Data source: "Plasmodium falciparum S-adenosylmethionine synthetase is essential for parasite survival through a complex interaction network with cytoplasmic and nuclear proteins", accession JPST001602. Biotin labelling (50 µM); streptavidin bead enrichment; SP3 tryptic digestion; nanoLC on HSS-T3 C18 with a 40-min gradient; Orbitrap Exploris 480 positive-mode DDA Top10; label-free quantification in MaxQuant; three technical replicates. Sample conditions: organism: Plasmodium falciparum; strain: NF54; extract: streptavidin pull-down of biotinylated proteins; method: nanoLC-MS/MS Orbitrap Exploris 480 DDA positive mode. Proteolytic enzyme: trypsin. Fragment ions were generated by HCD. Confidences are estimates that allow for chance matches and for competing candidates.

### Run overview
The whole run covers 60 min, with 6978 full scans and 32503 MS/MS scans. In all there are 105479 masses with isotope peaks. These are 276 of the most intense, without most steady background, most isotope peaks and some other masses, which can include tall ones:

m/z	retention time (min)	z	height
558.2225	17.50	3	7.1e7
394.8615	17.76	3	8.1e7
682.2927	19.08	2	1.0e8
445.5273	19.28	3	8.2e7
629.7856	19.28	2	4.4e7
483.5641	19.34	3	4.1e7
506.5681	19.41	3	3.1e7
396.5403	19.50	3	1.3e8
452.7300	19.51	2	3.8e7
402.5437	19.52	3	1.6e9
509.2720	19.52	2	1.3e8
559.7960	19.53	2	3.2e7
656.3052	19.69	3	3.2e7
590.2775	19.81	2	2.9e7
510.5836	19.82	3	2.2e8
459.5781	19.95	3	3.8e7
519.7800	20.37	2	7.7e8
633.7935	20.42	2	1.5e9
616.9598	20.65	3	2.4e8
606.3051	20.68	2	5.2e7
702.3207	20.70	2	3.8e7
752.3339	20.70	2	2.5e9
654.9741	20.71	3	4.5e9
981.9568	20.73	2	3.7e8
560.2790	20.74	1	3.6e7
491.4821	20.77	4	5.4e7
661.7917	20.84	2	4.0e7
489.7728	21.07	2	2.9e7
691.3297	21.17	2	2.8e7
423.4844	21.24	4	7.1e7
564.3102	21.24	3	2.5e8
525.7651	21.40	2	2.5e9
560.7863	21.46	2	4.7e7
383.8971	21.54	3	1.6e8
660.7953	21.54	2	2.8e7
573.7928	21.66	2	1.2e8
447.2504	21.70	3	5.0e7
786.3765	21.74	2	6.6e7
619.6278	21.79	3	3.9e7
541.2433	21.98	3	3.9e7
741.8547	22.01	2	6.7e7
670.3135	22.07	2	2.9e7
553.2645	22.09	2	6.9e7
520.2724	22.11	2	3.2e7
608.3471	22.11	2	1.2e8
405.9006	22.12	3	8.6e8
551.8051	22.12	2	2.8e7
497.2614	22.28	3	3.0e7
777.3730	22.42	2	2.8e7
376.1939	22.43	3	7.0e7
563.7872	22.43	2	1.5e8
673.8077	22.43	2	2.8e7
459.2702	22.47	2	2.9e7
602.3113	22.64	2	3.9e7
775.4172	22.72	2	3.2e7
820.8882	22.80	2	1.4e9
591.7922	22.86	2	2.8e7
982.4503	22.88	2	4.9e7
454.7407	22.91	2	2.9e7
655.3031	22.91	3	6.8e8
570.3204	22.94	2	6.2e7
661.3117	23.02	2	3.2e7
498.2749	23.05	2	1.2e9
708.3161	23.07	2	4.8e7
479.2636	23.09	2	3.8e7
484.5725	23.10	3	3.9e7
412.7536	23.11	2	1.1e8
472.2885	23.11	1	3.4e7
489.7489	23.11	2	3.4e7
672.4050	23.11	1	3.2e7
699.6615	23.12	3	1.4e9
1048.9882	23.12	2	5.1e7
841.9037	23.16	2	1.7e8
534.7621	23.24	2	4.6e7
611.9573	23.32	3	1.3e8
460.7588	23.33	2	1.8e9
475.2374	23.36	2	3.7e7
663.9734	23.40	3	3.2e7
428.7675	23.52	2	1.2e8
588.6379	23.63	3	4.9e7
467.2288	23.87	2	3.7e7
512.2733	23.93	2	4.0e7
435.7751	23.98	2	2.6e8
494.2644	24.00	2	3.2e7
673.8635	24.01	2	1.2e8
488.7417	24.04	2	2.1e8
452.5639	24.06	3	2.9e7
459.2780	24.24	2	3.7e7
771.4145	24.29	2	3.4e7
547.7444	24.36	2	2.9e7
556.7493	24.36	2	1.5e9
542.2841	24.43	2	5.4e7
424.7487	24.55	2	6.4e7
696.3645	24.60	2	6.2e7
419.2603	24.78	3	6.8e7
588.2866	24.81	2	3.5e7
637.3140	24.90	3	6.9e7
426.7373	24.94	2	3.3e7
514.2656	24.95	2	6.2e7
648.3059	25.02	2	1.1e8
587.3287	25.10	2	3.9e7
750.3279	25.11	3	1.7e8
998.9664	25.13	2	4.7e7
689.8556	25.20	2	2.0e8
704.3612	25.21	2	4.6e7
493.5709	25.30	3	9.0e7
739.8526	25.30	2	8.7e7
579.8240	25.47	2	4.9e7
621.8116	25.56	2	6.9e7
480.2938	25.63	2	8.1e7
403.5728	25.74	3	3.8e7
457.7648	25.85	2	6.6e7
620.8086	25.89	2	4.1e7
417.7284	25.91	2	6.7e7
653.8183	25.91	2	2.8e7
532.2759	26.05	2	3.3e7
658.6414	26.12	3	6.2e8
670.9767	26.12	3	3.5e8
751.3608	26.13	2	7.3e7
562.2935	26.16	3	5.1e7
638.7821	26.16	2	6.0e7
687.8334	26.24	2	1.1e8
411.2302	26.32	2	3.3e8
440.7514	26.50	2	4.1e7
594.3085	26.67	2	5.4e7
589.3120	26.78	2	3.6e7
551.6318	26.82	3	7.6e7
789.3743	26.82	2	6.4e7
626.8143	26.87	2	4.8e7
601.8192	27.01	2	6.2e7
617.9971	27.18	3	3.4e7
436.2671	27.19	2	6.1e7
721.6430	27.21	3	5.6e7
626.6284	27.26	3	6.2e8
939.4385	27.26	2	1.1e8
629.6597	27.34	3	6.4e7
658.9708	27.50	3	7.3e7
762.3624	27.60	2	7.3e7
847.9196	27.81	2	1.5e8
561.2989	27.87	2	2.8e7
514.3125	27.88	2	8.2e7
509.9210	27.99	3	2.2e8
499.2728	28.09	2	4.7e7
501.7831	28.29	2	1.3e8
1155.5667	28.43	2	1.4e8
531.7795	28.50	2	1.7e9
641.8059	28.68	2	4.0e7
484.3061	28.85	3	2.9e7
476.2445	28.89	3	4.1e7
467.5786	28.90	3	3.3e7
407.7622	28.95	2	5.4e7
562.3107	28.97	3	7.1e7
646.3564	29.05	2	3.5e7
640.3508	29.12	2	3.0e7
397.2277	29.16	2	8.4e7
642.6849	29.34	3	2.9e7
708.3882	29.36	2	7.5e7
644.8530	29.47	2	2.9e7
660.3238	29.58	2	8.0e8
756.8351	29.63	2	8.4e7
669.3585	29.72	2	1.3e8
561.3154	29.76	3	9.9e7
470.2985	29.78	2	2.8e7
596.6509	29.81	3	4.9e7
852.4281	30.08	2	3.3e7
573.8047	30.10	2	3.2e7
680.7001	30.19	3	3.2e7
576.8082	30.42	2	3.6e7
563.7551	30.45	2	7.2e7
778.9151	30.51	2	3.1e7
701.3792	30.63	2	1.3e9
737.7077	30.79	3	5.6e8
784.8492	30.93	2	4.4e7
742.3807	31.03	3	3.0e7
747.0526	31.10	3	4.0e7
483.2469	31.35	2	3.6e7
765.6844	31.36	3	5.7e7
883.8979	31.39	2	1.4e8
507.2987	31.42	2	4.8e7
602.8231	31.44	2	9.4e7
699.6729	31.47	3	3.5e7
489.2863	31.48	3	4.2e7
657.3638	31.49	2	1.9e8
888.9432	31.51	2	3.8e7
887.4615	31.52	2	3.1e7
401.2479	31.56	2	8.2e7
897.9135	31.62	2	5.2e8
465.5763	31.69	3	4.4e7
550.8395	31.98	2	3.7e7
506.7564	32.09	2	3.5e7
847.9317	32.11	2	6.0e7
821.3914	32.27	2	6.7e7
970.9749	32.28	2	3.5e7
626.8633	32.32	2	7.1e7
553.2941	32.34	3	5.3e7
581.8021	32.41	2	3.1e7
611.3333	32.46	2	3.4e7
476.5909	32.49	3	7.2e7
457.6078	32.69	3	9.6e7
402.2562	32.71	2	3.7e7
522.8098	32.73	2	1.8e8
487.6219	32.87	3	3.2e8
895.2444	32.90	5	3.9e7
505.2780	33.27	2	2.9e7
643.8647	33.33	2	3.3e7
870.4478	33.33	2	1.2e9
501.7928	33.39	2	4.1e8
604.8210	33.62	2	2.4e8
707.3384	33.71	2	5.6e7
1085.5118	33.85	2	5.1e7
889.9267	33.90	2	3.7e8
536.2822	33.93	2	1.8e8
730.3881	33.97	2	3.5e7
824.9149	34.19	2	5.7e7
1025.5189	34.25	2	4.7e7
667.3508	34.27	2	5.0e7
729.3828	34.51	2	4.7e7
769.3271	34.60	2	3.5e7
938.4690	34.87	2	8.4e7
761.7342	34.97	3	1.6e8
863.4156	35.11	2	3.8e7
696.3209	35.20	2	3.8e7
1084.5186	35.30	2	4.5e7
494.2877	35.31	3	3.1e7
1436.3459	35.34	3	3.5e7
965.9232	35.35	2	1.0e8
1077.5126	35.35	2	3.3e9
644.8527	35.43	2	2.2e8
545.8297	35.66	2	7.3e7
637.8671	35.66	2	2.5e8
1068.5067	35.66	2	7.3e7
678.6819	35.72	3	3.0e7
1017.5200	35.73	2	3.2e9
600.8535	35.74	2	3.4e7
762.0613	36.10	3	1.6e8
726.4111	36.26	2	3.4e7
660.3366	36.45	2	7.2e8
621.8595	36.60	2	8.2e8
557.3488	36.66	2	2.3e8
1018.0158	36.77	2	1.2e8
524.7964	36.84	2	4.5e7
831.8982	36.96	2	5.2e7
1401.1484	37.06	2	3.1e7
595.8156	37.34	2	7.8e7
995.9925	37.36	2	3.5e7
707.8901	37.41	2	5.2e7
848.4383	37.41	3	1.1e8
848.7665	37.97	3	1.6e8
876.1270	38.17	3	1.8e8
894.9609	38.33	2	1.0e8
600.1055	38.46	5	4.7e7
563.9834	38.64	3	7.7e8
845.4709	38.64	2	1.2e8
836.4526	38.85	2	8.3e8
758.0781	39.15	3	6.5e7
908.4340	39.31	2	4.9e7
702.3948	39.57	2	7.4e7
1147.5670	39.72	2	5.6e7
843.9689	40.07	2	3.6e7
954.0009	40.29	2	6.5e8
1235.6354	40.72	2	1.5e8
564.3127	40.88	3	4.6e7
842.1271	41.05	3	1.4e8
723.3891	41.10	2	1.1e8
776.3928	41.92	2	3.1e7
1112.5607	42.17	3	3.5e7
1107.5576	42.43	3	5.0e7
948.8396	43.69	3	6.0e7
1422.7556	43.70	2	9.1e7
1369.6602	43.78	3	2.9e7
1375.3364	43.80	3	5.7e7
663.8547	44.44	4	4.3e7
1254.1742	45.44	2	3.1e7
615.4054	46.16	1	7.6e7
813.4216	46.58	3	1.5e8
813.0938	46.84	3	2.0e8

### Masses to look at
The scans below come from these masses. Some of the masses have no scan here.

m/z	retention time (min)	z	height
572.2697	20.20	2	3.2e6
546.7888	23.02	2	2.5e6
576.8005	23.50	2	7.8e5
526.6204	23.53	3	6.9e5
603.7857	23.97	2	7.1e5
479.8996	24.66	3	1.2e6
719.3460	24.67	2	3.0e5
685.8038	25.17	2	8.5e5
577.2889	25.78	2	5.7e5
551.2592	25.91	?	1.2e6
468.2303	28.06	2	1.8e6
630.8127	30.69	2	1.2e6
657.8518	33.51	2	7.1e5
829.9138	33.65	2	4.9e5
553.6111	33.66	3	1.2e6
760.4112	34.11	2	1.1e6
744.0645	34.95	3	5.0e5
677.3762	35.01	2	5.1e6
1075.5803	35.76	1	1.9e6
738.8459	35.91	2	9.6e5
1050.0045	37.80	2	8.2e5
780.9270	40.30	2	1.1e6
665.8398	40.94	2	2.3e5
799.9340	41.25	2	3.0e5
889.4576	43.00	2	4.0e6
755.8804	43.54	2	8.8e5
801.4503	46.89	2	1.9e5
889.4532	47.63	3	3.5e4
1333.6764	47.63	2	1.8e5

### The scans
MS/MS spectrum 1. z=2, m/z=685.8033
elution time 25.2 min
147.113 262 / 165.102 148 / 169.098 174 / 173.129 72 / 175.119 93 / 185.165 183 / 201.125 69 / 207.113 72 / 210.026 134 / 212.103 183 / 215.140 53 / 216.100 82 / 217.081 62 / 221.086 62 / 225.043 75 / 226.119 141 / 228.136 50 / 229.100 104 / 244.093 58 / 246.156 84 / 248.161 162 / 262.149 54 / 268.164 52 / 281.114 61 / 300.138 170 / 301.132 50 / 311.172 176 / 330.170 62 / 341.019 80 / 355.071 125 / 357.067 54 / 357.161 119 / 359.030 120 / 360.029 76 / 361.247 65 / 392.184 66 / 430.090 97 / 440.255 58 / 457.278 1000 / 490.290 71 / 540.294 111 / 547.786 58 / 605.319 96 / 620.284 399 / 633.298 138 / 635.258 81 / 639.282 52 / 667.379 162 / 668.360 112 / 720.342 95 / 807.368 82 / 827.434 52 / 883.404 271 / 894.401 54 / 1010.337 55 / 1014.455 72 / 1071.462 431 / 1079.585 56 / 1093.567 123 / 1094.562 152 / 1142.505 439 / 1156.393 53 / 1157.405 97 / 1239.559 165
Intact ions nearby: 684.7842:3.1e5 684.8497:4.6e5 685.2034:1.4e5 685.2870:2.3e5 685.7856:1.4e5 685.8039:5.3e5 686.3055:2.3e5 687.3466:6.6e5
Ion assignments: 147.11 (y1 +K), 248.16 (y2 +T), 361.25 (y3 +L), 490.29 (y4 +E), 605.32 (y5 +D), 720.34 (y6 +D), 883.40 (y7 +Y), 1014.46 (y8 +M), 1071.46 (y9 +G), 1142.51 (y10 +A), 1239.56 (y11 +P), 620.28 (y11++), 229.10 (b2 +MP), 300.14 (b3 +A), 357.16 (b4 +G), 226.12 (int PAG)
Putative peptide: MPAGMYDDELTK
Estimated probability: 99%
Lower-ranked matches: none

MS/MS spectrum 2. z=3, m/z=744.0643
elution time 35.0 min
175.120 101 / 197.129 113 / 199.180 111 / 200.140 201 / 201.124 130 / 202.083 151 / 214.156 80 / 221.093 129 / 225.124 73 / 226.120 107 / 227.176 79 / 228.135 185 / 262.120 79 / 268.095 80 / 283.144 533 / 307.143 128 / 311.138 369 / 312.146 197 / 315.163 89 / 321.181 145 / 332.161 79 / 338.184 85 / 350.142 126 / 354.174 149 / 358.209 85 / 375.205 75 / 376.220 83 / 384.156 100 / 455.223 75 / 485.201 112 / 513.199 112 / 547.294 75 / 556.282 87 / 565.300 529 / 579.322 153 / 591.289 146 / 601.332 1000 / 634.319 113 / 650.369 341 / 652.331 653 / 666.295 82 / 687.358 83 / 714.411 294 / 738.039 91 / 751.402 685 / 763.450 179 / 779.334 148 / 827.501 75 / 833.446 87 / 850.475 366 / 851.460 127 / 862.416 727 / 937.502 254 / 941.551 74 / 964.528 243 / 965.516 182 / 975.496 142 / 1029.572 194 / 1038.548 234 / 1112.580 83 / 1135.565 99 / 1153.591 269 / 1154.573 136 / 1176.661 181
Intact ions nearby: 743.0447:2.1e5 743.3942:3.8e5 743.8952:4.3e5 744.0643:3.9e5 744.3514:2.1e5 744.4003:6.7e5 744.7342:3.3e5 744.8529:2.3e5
Ion assignments: 321.18 (y3 +SSK), 565.30 (y5 +PF), 652.33 (y6 +S), 751.40 (y7 +V), 937.50 (y9 +SV), 1038.55 (y10 +T), 1153.59 (y11 +D), 201.12 (b2 +IS), 338.18 (b3 +H), 579.32 (b6 +AGL), 650.37 (b7 +A), 763.45 (b8 +L), 850.48 (b9 +S), 964.53 (b10 +N), 833.45 (b17++), 547.29 (y5-H2O), 634.32 (y6-H2O), 1135.57 (y11-H2O), 332.16 (int SPF)
Putative peptide: ISHAGLALSNLDTSVVSPFSSK
Estimated probability: 99%
Lower-ranked matches: none

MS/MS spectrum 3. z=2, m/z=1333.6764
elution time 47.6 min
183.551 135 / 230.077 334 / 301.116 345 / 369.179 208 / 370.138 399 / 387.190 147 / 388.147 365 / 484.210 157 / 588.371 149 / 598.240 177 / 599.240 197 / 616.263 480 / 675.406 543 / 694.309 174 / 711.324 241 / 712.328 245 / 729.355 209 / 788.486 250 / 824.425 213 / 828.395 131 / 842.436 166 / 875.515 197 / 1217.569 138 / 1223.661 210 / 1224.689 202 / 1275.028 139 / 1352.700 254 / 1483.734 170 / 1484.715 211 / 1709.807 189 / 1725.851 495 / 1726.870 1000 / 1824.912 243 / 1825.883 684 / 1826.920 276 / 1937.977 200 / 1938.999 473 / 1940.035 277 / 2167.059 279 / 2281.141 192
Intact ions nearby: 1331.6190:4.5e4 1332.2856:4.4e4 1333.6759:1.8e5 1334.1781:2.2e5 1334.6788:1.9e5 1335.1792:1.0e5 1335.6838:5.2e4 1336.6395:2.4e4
Ion assignments: 588.37 (y5), 675.41 (y6 +S), 788.49 (y7 +I), 875.52 (y8 +S), 1223.66 (y11 +NSF), 1352.70 (y12 +E), 1483.73 (y13 +M), 1725.85 (y15 +NQ), 1824.91 (y16 +V), 1937.98 (y17 +L), 230.08 (b2 +ND), 301.12 (b3 +A), 388.15 (b4 +S), 616.26 (b6 +ID), 729.36 (b7 +I), 842.44 (b8 +L), 370.14 (b4-H2O), 484.21 (b5-NH3), 598.24 (b6-H2O), 599.24 (b6-NH3), 711.32 (b7-H2O), 712.33 (b7-NH3), 824.43 (b8-H2O), 387.19 (int DASI)
Putative peptide: NDASIDILVNQMENSFSISTNIIK
Estimated probability: 99%
Lower-ranked matches: none

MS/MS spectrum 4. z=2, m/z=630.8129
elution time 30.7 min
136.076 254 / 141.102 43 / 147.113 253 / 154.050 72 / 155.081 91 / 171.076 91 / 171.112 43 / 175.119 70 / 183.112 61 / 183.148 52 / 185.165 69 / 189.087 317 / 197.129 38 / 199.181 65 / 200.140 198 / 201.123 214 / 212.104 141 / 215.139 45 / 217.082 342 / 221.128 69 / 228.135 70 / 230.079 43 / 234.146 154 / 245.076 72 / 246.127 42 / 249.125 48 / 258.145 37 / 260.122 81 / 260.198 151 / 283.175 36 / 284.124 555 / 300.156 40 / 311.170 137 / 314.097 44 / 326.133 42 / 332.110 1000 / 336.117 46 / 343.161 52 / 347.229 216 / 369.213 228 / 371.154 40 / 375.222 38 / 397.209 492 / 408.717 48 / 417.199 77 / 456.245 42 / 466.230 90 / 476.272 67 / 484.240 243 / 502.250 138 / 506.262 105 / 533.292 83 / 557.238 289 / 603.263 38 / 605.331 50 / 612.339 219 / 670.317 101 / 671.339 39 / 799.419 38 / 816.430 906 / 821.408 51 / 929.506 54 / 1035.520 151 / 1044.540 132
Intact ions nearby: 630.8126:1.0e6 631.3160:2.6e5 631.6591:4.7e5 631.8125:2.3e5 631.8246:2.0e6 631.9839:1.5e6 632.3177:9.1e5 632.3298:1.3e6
Ion assignments: 147.11 (y1 +K), 260.20 (y2 +I), 375.22 (y3 +D), 506.26 (y4 +M), 605.33 (y5 +V), 816.43 (y7 +PN), 408.72 (y7++), 929.51 (y8 +I), 1044.54 (y9 +D), 217.08 (b2 +SE), 332.11 (b3 +D), 314.10 (b3-H2O), 189.09 (a2), 311.17 (int PNV), 557.24 (int PNVMD)
Putative peptide: SEDIPNVMDIK
Estimated probability: 99%
Lower-ranked matches: none

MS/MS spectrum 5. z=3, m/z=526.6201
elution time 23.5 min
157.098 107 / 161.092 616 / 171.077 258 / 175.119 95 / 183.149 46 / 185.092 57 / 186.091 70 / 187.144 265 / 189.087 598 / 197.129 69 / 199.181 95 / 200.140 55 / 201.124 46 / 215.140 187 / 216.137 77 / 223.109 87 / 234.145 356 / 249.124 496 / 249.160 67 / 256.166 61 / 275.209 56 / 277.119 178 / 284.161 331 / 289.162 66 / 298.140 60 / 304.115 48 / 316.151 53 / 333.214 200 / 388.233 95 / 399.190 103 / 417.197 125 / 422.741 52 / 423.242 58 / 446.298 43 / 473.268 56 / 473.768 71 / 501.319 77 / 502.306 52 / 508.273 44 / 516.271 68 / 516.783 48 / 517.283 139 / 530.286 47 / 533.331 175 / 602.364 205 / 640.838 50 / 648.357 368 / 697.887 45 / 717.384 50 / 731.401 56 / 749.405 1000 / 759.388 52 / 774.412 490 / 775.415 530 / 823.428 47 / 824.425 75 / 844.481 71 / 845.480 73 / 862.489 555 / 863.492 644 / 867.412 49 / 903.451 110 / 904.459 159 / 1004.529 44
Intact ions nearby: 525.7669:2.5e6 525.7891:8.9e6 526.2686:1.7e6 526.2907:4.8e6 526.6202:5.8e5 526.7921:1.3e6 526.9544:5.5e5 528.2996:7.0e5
Ion assignments: 275.21 (y2 +KK), 1004.53 (y8), 640.84 (y10++ +YI), 185.09 (b2 +SP), 530.29 (b9++), 157.10 (a2)
Putative peptide: SPLYIELKDEDKK
Estimated probability: 90%
Lower-ranked matches: none
Apparently also in the isolation window: FEGDTLVNR (2+), giving 175.12 (y1), 277.12 (b2), 289.16 (y2), 602.36 (y5), 717.38 (y6), 774.41 (y7), 903.45 (y8)

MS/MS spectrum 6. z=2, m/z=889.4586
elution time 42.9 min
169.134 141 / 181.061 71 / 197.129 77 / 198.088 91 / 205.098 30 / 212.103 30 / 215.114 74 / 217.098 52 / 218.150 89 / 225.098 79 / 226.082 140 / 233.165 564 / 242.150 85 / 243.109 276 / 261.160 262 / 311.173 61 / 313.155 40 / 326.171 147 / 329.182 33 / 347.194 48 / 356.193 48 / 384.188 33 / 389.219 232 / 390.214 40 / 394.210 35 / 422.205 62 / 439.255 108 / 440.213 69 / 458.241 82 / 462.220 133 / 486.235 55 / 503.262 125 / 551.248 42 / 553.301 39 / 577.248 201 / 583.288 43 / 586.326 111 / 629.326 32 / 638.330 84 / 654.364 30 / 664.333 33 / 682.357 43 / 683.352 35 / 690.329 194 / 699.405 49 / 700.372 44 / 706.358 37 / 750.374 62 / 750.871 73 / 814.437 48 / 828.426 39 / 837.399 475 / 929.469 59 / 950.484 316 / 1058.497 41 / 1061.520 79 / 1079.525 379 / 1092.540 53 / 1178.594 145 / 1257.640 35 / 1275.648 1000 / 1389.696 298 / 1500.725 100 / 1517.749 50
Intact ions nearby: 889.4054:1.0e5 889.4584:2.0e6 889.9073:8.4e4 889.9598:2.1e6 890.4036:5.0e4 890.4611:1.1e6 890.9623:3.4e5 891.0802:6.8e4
Ion assignments: 218.15 (y2 +AK), 347.19 (y3 +E), 462.22 (y4 +D), 577.25 (y5 +D), 690.33 (y6 +I), 837.40 (y7 +F), 950.48 (y8 +I), 1079.53 (y9 +E), 1178.59 (y10 +V), 1275.65 (y11 +P), 638.33 (y11++), 1389.70 (y12 +N), 1517.75 (y13 +Q), 261.16 (b2 +FL), 389.22 (b3 +Q), 503.26 (b4 +N), 828.43 (b7 +PVE), 329.18 (y3-H2O), 1061.52 (y9-H2O), 1257.64 (y11-H2O), 629.33 (y11-H2O++), 1500.73 (y13-NH3), 750.37 (y13-H2O++), 750.87 (y13-NH3++), 486.24 (b4-NH3), 583.29 (b5-NH3), 682.36 (b6-NH3), 233.17 (a2), 169.13 (int PV-CO), 197.13 (int PV), 212.10 (int NP), 215.11 (int QN-CO), 242.15 (int LQ), 243.11 (int QN), 311.17 (int NPV), 326.17 (int PVE), 356.19 (int LQN), 439.26 (int PVEI), 440.21 (int NPVE), 586.33 (int PVEIF), 699.41 (int PVEIFI)
Putative peptide: FLQNPVEIFIDDEAK
Estimated probability: 99%
Lower-ranked matches: none

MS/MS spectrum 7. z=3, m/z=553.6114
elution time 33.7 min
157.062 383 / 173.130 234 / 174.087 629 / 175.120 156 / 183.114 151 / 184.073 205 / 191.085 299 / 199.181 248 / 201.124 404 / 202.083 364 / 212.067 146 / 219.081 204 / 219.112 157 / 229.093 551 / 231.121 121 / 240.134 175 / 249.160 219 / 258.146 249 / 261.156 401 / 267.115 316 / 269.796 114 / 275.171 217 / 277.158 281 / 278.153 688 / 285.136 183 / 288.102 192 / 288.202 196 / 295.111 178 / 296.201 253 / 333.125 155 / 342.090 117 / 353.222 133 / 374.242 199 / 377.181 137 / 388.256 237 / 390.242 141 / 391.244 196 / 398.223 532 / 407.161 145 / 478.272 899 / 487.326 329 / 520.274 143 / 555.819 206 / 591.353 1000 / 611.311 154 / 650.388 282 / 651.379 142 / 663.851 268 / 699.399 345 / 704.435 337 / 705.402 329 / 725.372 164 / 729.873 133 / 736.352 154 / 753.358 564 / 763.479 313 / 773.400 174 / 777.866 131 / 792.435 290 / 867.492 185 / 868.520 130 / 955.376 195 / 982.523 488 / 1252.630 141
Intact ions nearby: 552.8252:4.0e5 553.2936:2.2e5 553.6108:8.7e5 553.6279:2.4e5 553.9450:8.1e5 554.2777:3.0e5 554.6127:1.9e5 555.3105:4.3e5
Ion assignments: 278.15 (y2 +MK), 391.24 (y3 +L), 478.27 (y4 +S), 591.35 (y5 +L), 704.44 (y6 +L), 867.49 (y7 +Y), 982.52 (y8 +D), 555.82 (y9++ +K), 663.85 (y11++ +SE), 202.08 (b2 +NS), 333.13 (b3 +M), 955.38 (b8), 231.12 (y4-NH3++), 184.07 (b2-H2O), 174.09 (a2), 520.27 (int KDYL)
Putative peptide: NSMSEKDYLLSLMK
Estimated probability: 99%
Lower-ranked matches: none

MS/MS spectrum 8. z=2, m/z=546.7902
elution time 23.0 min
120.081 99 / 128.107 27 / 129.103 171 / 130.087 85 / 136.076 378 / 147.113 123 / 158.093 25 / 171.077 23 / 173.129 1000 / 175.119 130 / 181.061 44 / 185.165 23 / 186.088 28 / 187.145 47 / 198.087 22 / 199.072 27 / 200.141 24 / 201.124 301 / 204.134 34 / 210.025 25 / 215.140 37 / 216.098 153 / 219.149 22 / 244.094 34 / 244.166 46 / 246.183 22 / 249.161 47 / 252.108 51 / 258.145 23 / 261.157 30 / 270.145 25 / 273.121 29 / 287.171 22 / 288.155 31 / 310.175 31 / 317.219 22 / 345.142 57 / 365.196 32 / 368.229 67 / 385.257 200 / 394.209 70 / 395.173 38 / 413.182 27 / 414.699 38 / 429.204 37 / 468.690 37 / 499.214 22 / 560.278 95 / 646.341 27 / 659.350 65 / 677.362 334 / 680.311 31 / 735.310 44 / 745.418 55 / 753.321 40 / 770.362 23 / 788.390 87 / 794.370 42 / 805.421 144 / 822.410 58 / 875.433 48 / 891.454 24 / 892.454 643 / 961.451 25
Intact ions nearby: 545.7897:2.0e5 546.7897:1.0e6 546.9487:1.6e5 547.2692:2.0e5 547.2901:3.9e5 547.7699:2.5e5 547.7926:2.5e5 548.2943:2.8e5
Ion assignments: 175.12 (y1 +R), 385.26 (y3 +PL), 677.36 (y5 +EY), 805.42 (y6 +Q), 892.45 (y7 +S), 201.12 (b2 +SL), 288.16 (b3 +S), 158.09 (y1-NH3), 368.23 (y3-NH3), 659.35 (y5-H2O), 788.39 (y6-NH3), 394.21 (y6-H2O++), 875.43 (y7-NH3), 270.15 (b3-H2O), 173.13 (a2), 198.09 (int SQ-H2O), 216.10 (int SQ), 345.14 (int SQE), 136.08 (imm. Y)
Putative peptide: SLSQEYPLR
Estimated probability: 99%
Lower-ranked matches: none

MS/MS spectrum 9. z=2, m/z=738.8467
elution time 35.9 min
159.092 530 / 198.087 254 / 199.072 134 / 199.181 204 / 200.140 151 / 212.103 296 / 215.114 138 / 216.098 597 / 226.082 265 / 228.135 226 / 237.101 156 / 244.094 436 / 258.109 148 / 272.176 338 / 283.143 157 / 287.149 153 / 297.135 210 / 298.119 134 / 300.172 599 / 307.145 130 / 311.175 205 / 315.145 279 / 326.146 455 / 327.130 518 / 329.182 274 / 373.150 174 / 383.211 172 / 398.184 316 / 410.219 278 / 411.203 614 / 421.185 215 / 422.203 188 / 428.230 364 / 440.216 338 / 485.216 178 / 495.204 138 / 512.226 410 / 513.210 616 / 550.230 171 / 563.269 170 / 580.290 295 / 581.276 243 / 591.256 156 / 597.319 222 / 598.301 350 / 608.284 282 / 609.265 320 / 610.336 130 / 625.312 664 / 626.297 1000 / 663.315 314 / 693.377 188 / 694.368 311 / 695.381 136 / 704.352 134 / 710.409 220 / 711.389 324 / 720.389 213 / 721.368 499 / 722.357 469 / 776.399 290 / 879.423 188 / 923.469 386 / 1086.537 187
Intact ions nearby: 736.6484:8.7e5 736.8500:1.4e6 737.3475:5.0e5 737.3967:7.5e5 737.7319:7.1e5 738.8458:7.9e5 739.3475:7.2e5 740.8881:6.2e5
Ion assignments: 307.15 (y2 +C[Carbamidomethyl]K), 421.19 (y3 +N), 550.23 (y4 +E), 663.32 (y5 +L), 776.40 (y6 +L), 923.47 (y7 +F), 1086.54 (y8 +Y), 244.09 (b2 +EN), 226.08 (b2-H2O), 373.15 (b3-H2O), 216.10 (a2)
Putative peptide: ENFYFLLENC[Carbamidomethyl]K
Estimated probability: 99%
Lower-ranked matches: none

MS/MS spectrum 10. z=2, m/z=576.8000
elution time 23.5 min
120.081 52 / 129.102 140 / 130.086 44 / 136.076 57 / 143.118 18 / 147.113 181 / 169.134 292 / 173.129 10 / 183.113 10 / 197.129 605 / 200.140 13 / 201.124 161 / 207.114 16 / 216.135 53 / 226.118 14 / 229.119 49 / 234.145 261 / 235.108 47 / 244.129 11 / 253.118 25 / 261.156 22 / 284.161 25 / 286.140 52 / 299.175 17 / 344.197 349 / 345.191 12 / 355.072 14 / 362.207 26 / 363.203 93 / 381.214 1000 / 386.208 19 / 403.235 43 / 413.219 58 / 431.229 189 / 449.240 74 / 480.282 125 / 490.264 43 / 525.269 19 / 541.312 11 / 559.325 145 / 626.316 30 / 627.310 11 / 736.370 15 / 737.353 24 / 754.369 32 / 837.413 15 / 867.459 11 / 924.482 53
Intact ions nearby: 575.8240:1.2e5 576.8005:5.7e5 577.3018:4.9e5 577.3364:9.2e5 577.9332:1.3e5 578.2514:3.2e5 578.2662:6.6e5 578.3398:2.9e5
Ion assignments: 147.11 (y1 +K), 261.16 (y2 +N), 362.21 (y3 +T), 525.27 (y4 +Y), 626.32 (y5 +T), 754.37 (y6 +Q), 867.46 (y7 +I), 924.48 (y8 +G), 229.12 (b2 +DL), 286.14 (b3 +G), 129.10 (y1-H2O), 130.09 (y1-NH3), 244.13 (y2-NH3), 344.20 (y3-H2O), 736.37 (y6-H2O), 737.35 (y6-NH3), 381.21 (b4-H2O), 201.12 (a2), 136.08 (imm. Y)
Putative peptide: DLGIQTYTNK
Estimated probability: 99%
Lower-ranked matches: none

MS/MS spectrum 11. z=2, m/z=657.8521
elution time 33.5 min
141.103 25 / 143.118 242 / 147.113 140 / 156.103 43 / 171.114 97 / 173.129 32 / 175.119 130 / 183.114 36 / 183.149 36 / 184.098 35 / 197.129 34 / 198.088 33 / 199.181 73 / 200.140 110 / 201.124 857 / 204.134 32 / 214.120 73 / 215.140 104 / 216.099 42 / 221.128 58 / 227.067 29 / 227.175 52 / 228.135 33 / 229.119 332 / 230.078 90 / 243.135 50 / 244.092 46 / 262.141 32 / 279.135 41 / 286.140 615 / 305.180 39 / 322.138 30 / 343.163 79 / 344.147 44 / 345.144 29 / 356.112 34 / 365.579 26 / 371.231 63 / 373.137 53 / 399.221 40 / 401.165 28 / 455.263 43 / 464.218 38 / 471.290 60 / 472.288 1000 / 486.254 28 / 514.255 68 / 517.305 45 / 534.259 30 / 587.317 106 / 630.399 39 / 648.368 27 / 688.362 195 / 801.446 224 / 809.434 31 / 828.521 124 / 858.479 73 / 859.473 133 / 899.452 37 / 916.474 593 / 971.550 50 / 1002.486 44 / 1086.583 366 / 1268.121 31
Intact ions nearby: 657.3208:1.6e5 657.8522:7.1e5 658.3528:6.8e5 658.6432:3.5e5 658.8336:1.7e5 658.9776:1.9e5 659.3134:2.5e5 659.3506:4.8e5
Ion assignments: 175.12 (y1 +R), 472.29 (y4 +PSL), 587.32 (y5 +D), 688.36 (y6 +T), 801.45 (y7 +L), 916.47 (y8 +D), 1086.58 (y10 +GI), 229.12 (b2 +DI), 286.14 (b3 +G), 399.22 (b4 +I), 514.26 (b5 +D), 455.26 (y4-NH3), 899.45 (y8-NH3), 201.12 (a2), 371.23 (a4), 486.25 (a5), 143.12 (int IG-CO), 171.11 (int IG), 197.13 (int LT-H2O), 215.14 (int LT), 401.17 (int TDPS)
Putative peptide: DIGIDLTDPSLR
Estimated probability: 99%
Lower-ranked matches: none

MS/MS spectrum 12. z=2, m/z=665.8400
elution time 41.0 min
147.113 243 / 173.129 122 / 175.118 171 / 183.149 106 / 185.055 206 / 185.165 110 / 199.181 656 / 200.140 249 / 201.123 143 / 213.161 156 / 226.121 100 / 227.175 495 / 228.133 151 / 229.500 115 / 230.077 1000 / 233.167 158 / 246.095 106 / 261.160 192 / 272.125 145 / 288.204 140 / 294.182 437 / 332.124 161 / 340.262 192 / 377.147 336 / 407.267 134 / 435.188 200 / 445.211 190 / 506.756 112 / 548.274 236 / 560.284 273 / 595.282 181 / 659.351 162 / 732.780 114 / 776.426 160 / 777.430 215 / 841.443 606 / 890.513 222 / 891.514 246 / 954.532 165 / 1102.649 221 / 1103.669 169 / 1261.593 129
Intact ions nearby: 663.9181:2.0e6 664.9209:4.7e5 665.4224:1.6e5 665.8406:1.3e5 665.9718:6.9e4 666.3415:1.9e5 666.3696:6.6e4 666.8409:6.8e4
Ion assignments: no assignments
Putative peptide: no peptide assigned

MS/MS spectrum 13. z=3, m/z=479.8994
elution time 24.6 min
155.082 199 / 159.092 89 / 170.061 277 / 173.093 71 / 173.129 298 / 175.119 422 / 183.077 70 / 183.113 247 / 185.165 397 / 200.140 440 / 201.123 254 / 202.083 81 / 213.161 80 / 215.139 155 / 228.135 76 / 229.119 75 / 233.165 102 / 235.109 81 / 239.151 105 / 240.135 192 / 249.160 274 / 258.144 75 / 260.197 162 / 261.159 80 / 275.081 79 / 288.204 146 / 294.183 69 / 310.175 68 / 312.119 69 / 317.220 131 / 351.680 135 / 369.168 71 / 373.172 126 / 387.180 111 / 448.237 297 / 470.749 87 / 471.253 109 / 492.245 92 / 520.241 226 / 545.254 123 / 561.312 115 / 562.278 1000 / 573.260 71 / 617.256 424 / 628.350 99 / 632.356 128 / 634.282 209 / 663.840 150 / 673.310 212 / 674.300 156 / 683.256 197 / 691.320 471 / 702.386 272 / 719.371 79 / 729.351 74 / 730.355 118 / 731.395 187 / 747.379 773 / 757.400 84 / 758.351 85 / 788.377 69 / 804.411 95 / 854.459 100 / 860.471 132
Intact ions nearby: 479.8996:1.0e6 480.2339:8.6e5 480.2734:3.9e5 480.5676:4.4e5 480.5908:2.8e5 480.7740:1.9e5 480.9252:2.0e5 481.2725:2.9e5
Ion assignments: 175.12 (y1 +R), 288.20 (y2 +I), 448.24 (y3 +C[Carbamidomethyl]), 562.28 (y4 +N), 691.32 (y5 +E), 804.41 (y6 +L), 258.14 (b2 +KE), 373.17 (b3 +D), 520.24 (b4 +F), 634.28 (b5 +N), 545.25 (y4-NH3), 673.31 (y5-H2O), 674.30 (y5-NH3), 240.14 (b2-H2O), 617.26 (b5-NH3), 729.35 (b6-H2O), 492.25 (a4), 200.14 (int NL-CO), 228.14 (int NL), 275.08 (int NC[Carbamidomethyl])
Putative peptide: KEDFNLENC[Carbamidomethyl]IR
Estimated probability: 99%
Lower-ranked matches: none

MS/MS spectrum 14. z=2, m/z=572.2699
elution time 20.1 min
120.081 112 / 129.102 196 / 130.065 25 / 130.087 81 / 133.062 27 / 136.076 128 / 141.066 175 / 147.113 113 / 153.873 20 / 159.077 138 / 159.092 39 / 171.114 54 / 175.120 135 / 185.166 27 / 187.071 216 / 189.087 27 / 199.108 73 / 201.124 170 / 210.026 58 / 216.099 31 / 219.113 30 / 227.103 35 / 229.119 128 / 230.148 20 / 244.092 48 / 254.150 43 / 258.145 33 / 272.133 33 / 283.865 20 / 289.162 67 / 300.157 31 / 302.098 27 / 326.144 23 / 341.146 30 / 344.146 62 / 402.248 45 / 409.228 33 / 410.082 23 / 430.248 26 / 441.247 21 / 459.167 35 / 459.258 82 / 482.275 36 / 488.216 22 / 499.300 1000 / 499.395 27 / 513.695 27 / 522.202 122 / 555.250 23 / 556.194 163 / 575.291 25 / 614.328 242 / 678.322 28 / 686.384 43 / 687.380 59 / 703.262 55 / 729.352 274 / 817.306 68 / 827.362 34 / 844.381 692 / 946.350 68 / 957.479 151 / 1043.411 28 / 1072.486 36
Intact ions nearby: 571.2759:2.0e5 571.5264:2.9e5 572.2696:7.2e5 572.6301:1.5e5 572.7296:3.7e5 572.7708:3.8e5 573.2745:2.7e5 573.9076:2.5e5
Ion assignments: 175.12 (y1 +R), 289.16 (y2 +N), 402.25 (y3 +I), 499.30 (y4 +P), 614.33 (y5 +D), 729.35 (y6 +D), 844.38 (y7 +D), 1072.49 (y9 +DI), 187.07 (b2 +AD), 300.16 (b3 +I), 272.13 (y2-NH3), 482.28 (y4-NH3), 827.36 (y7-NH3), 159.08 (a2), 201.12 (int DI-CO), 229.12 (int DI), 344.15 (int DID)
Putative peptide: ADIDDDPINR
Estimated probability: 99%
Lower-ranked matches: none

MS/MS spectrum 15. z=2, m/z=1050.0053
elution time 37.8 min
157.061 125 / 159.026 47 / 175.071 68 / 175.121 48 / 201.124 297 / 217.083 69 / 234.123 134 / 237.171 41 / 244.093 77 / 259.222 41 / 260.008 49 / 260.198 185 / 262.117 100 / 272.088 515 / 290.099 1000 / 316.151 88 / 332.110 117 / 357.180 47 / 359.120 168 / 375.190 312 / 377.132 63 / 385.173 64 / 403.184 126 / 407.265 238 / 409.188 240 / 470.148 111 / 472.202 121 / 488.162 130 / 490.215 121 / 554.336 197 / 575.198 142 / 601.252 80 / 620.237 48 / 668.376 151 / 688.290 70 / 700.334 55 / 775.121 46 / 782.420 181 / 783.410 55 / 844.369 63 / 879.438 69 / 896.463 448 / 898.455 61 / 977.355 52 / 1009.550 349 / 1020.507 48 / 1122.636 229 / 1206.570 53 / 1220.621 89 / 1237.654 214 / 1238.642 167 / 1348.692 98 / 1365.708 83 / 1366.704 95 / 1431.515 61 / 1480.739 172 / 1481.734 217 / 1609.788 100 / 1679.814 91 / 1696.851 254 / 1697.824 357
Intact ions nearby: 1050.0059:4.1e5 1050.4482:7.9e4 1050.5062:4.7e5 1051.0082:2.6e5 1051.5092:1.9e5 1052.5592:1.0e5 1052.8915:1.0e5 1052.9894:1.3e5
Ion assignments: 260.20 (y2 +LK), 407.27 (y3 +F), 554.34 (y4 +F), 668.38 (y5 +N), 782.42 (y6 +N), 896.46 (y7 +N), 1009.55 (y8 +L), 1122.64 (y9 +L), 1237.65 (y10 +D), 1365.71 (y11 +Q), 1480.74 (y12 +D), 1609.79 (y13 +E), 175.07 (b2 +SS), 290.10 (b3 +D), 403.18 (b4 +I), 490.22 (b5 +S), 977.36 (b9), 879.44 (y7-NH3), 1220.62 (y10-NH3), 1348.69 (y11-NH3), 1679.81 (y14-NH3), 157.06 (b2-H2O), 272.09 (b3-H2O), 385.17 (b4-H2O), 472.20 (b5-H2O), 601.25 (b6-H2O), 375.19 (a4), 201.12 (int IS), 217.08 (int SE), 234.12 (int NF-CO), 244.09 (int DQ), 262.12 (int NF), 316.15 (int SDI), 332.11 (int SED), 357.18 (int QDL), 359.12 (int DQD), 409.19 (int NFF), 488.16 (int EDQD), 1366.70 (y11 13C), 1481.73 (y12 13C)
Putative peptide: SSDISEDQDLLNNNFFLK
Estimated probability: 99%
Lower-ranked matches: none

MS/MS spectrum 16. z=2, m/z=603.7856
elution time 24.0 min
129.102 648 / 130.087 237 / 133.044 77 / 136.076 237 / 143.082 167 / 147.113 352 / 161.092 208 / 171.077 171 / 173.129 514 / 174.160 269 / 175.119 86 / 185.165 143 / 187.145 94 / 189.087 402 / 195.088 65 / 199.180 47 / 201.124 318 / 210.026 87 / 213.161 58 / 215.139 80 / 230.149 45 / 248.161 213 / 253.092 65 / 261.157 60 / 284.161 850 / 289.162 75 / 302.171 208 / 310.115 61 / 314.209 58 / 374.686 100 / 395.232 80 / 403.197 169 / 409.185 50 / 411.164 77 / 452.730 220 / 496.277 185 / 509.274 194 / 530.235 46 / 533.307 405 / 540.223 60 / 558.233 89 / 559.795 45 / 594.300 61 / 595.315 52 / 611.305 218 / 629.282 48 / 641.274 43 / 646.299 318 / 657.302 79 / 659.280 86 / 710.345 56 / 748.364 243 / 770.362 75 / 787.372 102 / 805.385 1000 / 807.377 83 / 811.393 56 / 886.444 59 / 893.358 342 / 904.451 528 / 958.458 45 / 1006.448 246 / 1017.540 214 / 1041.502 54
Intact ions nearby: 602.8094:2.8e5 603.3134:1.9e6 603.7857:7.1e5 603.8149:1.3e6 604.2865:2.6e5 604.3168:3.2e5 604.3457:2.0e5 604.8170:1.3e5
Ion assignments: 175.12 (y1 +R), 289.16 (y2 +N), 646.30 (y5 +PME), 893.36 (y7 +SC[Carbamidomethyl]), 1006.45 (y8 +L), 201.12 (b2 +SI), 314.21 (b3 +L), 173.13 (a2), 133.04 (imm. C(cam))
Putative peptide: SILSC[Carbamidomethyl]PMENR
Estimated probability: 98%
Lower-ranked matches: none

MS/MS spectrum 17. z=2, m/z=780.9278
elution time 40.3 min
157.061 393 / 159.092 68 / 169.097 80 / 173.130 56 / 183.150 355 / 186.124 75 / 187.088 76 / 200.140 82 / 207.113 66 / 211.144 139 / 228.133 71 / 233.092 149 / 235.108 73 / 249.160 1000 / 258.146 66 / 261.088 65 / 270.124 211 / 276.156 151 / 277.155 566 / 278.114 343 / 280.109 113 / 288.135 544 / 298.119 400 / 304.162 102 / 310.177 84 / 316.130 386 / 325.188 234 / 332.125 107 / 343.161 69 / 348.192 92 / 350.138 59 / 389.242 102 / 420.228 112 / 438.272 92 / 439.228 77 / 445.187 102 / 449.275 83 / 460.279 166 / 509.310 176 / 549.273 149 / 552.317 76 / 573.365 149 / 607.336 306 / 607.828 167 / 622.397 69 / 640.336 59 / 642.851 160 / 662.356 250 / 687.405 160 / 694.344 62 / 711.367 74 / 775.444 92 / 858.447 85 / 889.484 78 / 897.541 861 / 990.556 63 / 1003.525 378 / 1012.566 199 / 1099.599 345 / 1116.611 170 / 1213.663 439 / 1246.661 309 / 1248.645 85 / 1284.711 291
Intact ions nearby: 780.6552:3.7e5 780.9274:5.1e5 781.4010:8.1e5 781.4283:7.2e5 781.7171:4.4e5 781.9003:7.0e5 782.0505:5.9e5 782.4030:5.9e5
Ion assignments: 420.23 (y3 +C[Carbamidomethyl]IK), 549.27 (y4 +E), 662.36 (y5 +L), 775.44 (y6 +I), 889.48 (y7 +N), 1003.53 (y8 +N), 1116.61 (y9 +I), 1213.66 (y10 +P), 607.34 (y10++), 1284.71 (y11 +A), 642.85 (y11++), 277.16 (b2 +YI), 348.19 (b3 +A), 249.16 (a2), 325.19 (int PIN), 439.23 (int PINN), 552.32 (int PINNI)
Putative peptide: YIAPINNILEC[Carbamidomethyl]IK
Estimated probability: 99%
Lower-ranked matches: none
Apparently also in the isolation window: EWFSDPLNLAIEK (2+), giving 276.16 (y2), 316.13 (b2), 389.24 (y3), 460.28 (y4), 573.37 (y5), 687.41 (y6), 897.54 (y8), 1012.57 (y9), 1099.60 (y10)

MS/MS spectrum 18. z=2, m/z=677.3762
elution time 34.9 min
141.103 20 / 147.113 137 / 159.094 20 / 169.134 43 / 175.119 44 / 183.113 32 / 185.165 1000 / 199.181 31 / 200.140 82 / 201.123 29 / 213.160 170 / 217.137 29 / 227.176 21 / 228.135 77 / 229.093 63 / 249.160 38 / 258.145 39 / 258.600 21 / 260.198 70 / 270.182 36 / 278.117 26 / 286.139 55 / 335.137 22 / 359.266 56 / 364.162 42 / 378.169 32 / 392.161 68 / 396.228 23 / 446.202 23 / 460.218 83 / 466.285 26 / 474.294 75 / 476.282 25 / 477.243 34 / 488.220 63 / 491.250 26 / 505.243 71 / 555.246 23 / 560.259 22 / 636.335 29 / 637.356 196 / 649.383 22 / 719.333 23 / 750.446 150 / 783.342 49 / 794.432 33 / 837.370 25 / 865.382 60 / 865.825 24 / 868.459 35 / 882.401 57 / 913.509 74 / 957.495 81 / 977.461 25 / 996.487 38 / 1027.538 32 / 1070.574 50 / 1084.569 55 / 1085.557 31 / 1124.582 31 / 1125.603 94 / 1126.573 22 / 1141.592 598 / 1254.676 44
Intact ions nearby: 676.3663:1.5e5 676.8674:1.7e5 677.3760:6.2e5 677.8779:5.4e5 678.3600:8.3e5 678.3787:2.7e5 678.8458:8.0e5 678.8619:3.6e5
Ion assignments: 147.11 (y1 +K), 260.20 (y2 +I), 359.27 (y3 +V), 474.29 (y4 +D), 637.36 (y5 +Y), 750.45 (y6 +I), 913.51 (y7 +Y), 1084.57 (y9 +GN), 1141.59 (y10 +G), 1254.68 (y11 +I), 213.16 (b2 +VI), 270.18 (b3 +G), 185.17 (a2), 228.14 (int IGG), 229.09 (int GGN), 335.14 (int GNY), 378.17 (int YDV), 491.25 (int IYDV), 555.25 (int YIYD)
Putative peptide: VIGGNYIYDVIK
Estimated probability: 99%
Lower-ranked matches: none
Apparently also in the isolation window: DGIIYEYELIK (2+), giving 286.14 (b3), 794.43 (y6), 957.50 (y7), 1070.57 (y8)

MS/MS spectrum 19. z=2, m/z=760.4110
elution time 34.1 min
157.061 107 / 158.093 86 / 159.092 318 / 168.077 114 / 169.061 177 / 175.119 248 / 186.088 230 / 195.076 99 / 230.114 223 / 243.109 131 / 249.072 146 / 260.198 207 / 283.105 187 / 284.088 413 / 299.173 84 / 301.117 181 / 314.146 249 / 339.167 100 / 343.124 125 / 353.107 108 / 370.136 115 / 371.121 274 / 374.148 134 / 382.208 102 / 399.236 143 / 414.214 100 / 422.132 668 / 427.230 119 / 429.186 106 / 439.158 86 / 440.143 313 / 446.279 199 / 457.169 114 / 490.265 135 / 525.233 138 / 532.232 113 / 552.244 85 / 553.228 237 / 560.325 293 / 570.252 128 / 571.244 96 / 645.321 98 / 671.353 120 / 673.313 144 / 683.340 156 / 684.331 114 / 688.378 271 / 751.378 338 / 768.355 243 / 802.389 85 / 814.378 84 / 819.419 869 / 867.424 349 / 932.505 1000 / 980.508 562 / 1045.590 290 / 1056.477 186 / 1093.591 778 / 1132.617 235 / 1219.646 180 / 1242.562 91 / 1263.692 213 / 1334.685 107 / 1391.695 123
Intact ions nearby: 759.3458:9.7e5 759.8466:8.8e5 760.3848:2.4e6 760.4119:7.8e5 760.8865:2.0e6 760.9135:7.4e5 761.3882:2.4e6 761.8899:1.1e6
Ion assignments: 175.12 (y1 +R), 490.27 (y4 +VTD), 768.36 (y6 +YD), 867.42 (y7 +V), 980.51 (y8 +I), 1093.59 (y9 +I), 1263.69 (y11 +GI), 314.15 (b4), 427.23 (b5 +I), 158.09 (y1-NH3), 399.24 (a5), 299.17 (int QGI)
Putative peptide: GAQGIIIVYDVTDR
Estimated probability: 95%
Lower-ranked matches: none
Apparently also in the isolation window: QGDSSIIMQNWIK (2+), giving 186.09 (b2), 260.20 (y2), 301.12 (b3), 446.28 (y3), 688.38 (y5), 819.42 (y6), 932.51 (y7), 1045.59 (y8), 1132.62 (y9), 1219.65 (y10), 1334.69 (y11), 1391.70 (y12)

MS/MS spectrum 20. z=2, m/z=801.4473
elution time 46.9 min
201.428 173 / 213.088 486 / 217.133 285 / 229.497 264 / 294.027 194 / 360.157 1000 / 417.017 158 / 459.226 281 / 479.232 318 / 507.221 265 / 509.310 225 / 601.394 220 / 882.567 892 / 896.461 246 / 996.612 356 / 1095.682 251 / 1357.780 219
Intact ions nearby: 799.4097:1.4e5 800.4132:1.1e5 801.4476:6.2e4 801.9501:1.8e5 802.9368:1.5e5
Ion assignments: 601.39 (y5), 882.57 (y8 +PLA), 996.61 (y9 +N), 1095.68 (y10 +V), 1357.78 (y12 +DF), 360.16 (b3 +FPD), 507.22 (b4 +F), 217.13 (a2), 479.23 (a4), 213.09 (int PD), 459.23 (int PDFV)
Putative peptide: FPDFVNPLAIDLIK
Estimated probability: 90%
Lower-ranked matches: none

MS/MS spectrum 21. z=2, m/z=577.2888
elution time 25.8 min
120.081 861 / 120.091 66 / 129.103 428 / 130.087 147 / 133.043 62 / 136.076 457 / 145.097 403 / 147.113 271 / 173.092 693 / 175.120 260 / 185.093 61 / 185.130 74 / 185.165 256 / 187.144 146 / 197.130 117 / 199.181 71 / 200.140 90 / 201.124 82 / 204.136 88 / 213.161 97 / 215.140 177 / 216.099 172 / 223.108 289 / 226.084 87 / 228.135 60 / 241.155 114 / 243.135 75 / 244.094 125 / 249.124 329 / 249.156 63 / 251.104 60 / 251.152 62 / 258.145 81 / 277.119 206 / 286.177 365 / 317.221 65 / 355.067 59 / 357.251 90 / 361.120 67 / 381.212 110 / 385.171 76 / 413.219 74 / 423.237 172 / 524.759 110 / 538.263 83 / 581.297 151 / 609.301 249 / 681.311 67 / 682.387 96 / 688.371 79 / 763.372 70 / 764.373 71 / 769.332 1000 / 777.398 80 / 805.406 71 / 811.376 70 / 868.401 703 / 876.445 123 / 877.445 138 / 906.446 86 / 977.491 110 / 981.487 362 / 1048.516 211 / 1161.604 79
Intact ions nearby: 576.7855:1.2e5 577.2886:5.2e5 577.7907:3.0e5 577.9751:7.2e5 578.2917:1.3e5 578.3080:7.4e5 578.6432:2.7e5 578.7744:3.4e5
Ion assignments: 175.12 (y1 +R), 423.24 (y3 +TF), 538.26 (y4 +D), 609.30 (y5 +A), 769.33 (y6 +C[Carbamidomethyl]), 385.17 (y6++), 868.40 (y7 +V), 981.49 (y8 +L), 173.09 (b2 +TA), 286.18 (b3 +L), 145.10 (a2), 185.13 (int AL), 185.17 (int LV-CO), 213.16 (int LV), 249.12 (int TF), 120.08 (imm. F), 133.04 (imm. C(cam))
Putative peptide: TALVC[Carbamidomethyl]ADTFR
Estimated probability: 99%
Lower-ranked matches: none
Apparently also in the isolation window: NELTLLAAEHNIHEK (3+), giving 147.11 (y1), 244.09 (b2), 413.22 (y3), 777.40 (y6), 906.45 (y7), 1048.52 (y9), 1161.60 (y10)

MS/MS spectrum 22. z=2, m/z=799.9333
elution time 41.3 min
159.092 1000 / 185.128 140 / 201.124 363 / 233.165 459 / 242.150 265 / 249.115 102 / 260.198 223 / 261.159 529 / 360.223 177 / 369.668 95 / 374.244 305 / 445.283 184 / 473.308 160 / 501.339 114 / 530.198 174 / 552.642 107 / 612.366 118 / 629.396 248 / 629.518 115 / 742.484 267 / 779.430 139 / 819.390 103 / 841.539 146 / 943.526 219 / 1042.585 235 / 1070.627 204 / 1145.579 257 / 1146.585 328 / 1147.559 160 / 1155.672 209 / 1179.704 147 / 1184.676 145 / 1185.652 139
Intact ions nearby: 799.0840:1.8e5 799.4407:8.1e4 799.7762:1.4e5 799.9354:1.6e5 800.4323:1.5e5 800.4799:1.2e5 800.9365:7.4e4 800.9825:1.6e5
Ion assignments: 260.20 (y2 +IK), 501.34 (y4 +QI), 629.40 (y5 +Q), 742.48 (y6 +I), 841.54 (y7 +V), 1070.63 (y9 +ND), 1184.68 (y10 +N), 612.37 (y5-NH3), 201.12 (a2), 530.20 (int WNND), 159.09 (imm. W)
Putative peptide: DIWNNDVIQQIIK
Estimated probability: 99%
Lower-ranked matches: none

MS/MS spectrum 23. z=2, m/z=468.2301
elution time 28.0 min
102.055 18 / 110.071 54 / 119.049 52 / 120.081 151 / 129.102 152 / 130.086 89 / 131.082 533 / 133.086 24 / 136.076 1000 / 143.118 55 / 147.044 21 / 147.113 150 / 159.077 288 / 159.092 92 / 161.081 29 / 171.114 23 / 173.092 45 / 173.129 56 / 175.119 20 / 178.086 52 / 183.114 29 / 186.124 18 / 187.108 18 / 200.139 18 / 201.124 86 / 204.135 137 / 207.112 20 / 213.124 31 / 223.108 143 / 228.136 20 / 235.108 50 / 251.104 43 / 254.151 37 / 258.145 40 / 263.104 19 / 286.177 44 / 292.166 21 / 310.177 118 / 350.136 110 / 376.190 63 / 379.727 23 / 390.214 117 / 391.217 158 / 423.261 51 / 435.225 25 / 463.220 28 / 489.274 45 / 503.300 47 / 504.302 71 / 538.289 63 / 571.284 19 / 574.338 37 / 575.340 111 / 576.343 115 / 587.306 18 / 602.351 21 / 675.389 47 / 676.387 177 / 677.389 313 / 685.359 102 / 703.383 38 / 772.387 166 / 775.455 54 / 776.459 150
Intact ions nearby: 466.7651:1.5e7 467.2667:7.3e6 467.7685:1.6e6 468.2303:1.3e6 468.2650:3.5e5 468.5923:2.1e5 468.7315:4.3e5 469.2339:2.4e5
Ion assignments: 147.11 (y1 +K), 310.18 (y2 +Y), 423.26 (y3 +L), 538.29 (y4 +D), 685.36 (y5 +F), 772.39 (y6 +S), 251.10 (b2 +YS), 129.10 (y1-H2O), 130.09 (y1-NH3), 292.17 (y2-H2O), 223.11 (a2), 350.14 (int SFD), 376.19 (int FDL), 463.22 (int SFDL), 120.08 (imm. F), 136.08 (imm. Y)
Putative peptide: YSFDLYK
Estimated probability: 99%
Lower-ranked matches: none

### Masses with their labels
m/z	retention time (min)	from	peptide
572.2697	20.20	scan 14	ADIDDDPINR
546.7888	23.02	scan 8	SLSQEYPLR
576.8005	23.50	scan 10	DLGIQTYTNK
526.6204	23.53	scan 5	SPLYIELKDEDKK
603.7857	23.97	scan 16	SILSC[Carbamidomethyl]PMENR
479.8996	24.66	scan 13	KEDFNLENC[Carbamidomethyl]IR
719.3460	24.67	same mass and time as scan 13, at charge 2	KEDFNLENC[Carbamidomethyl]IR
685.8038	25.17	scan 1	MPAGMYDDELTK
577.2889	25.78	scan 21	TALVC[Carbamidomethyl]ADTFR
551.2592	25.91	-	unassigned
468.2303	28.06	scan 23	YSFDLYK
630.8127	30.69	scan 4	SEDIPNVMDIK
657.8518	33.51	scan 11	DIGIDLTDPSLR
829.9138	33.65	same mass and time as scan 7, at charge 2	NSMSEKDYLLSLMK
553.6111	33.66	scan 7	NSMSEKDYLLSLMK
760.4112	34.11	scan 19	GAQGIIIVYDVTDR
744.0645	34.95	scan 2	ISHAGLALSNLDTSVVSPFSSK
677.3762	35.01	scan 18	VIGGNYIYDVIK
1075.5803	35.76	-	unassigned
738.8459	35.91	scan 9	ENFYFLLENC[Carbamidomethyl]K
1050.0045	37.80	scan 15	SSDISEDQDLLNNNFFLK
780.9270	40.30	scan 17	YIAPINNILEC[Carbamidomethyl]IK
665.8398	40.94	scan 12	unassigned
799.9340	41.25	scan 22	DIWNNDVIQQIIK
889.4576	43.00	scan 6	FLQNPVEIFIDDEAK
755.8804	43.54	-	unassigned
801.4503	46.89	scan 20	FPDFVNPLAIDLIK
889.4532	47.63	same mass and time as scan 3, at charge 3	NDASIDILVNQMENSFSISTNIIK
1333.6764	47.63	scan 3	NDASIDILVNQMENSFSISTNIIK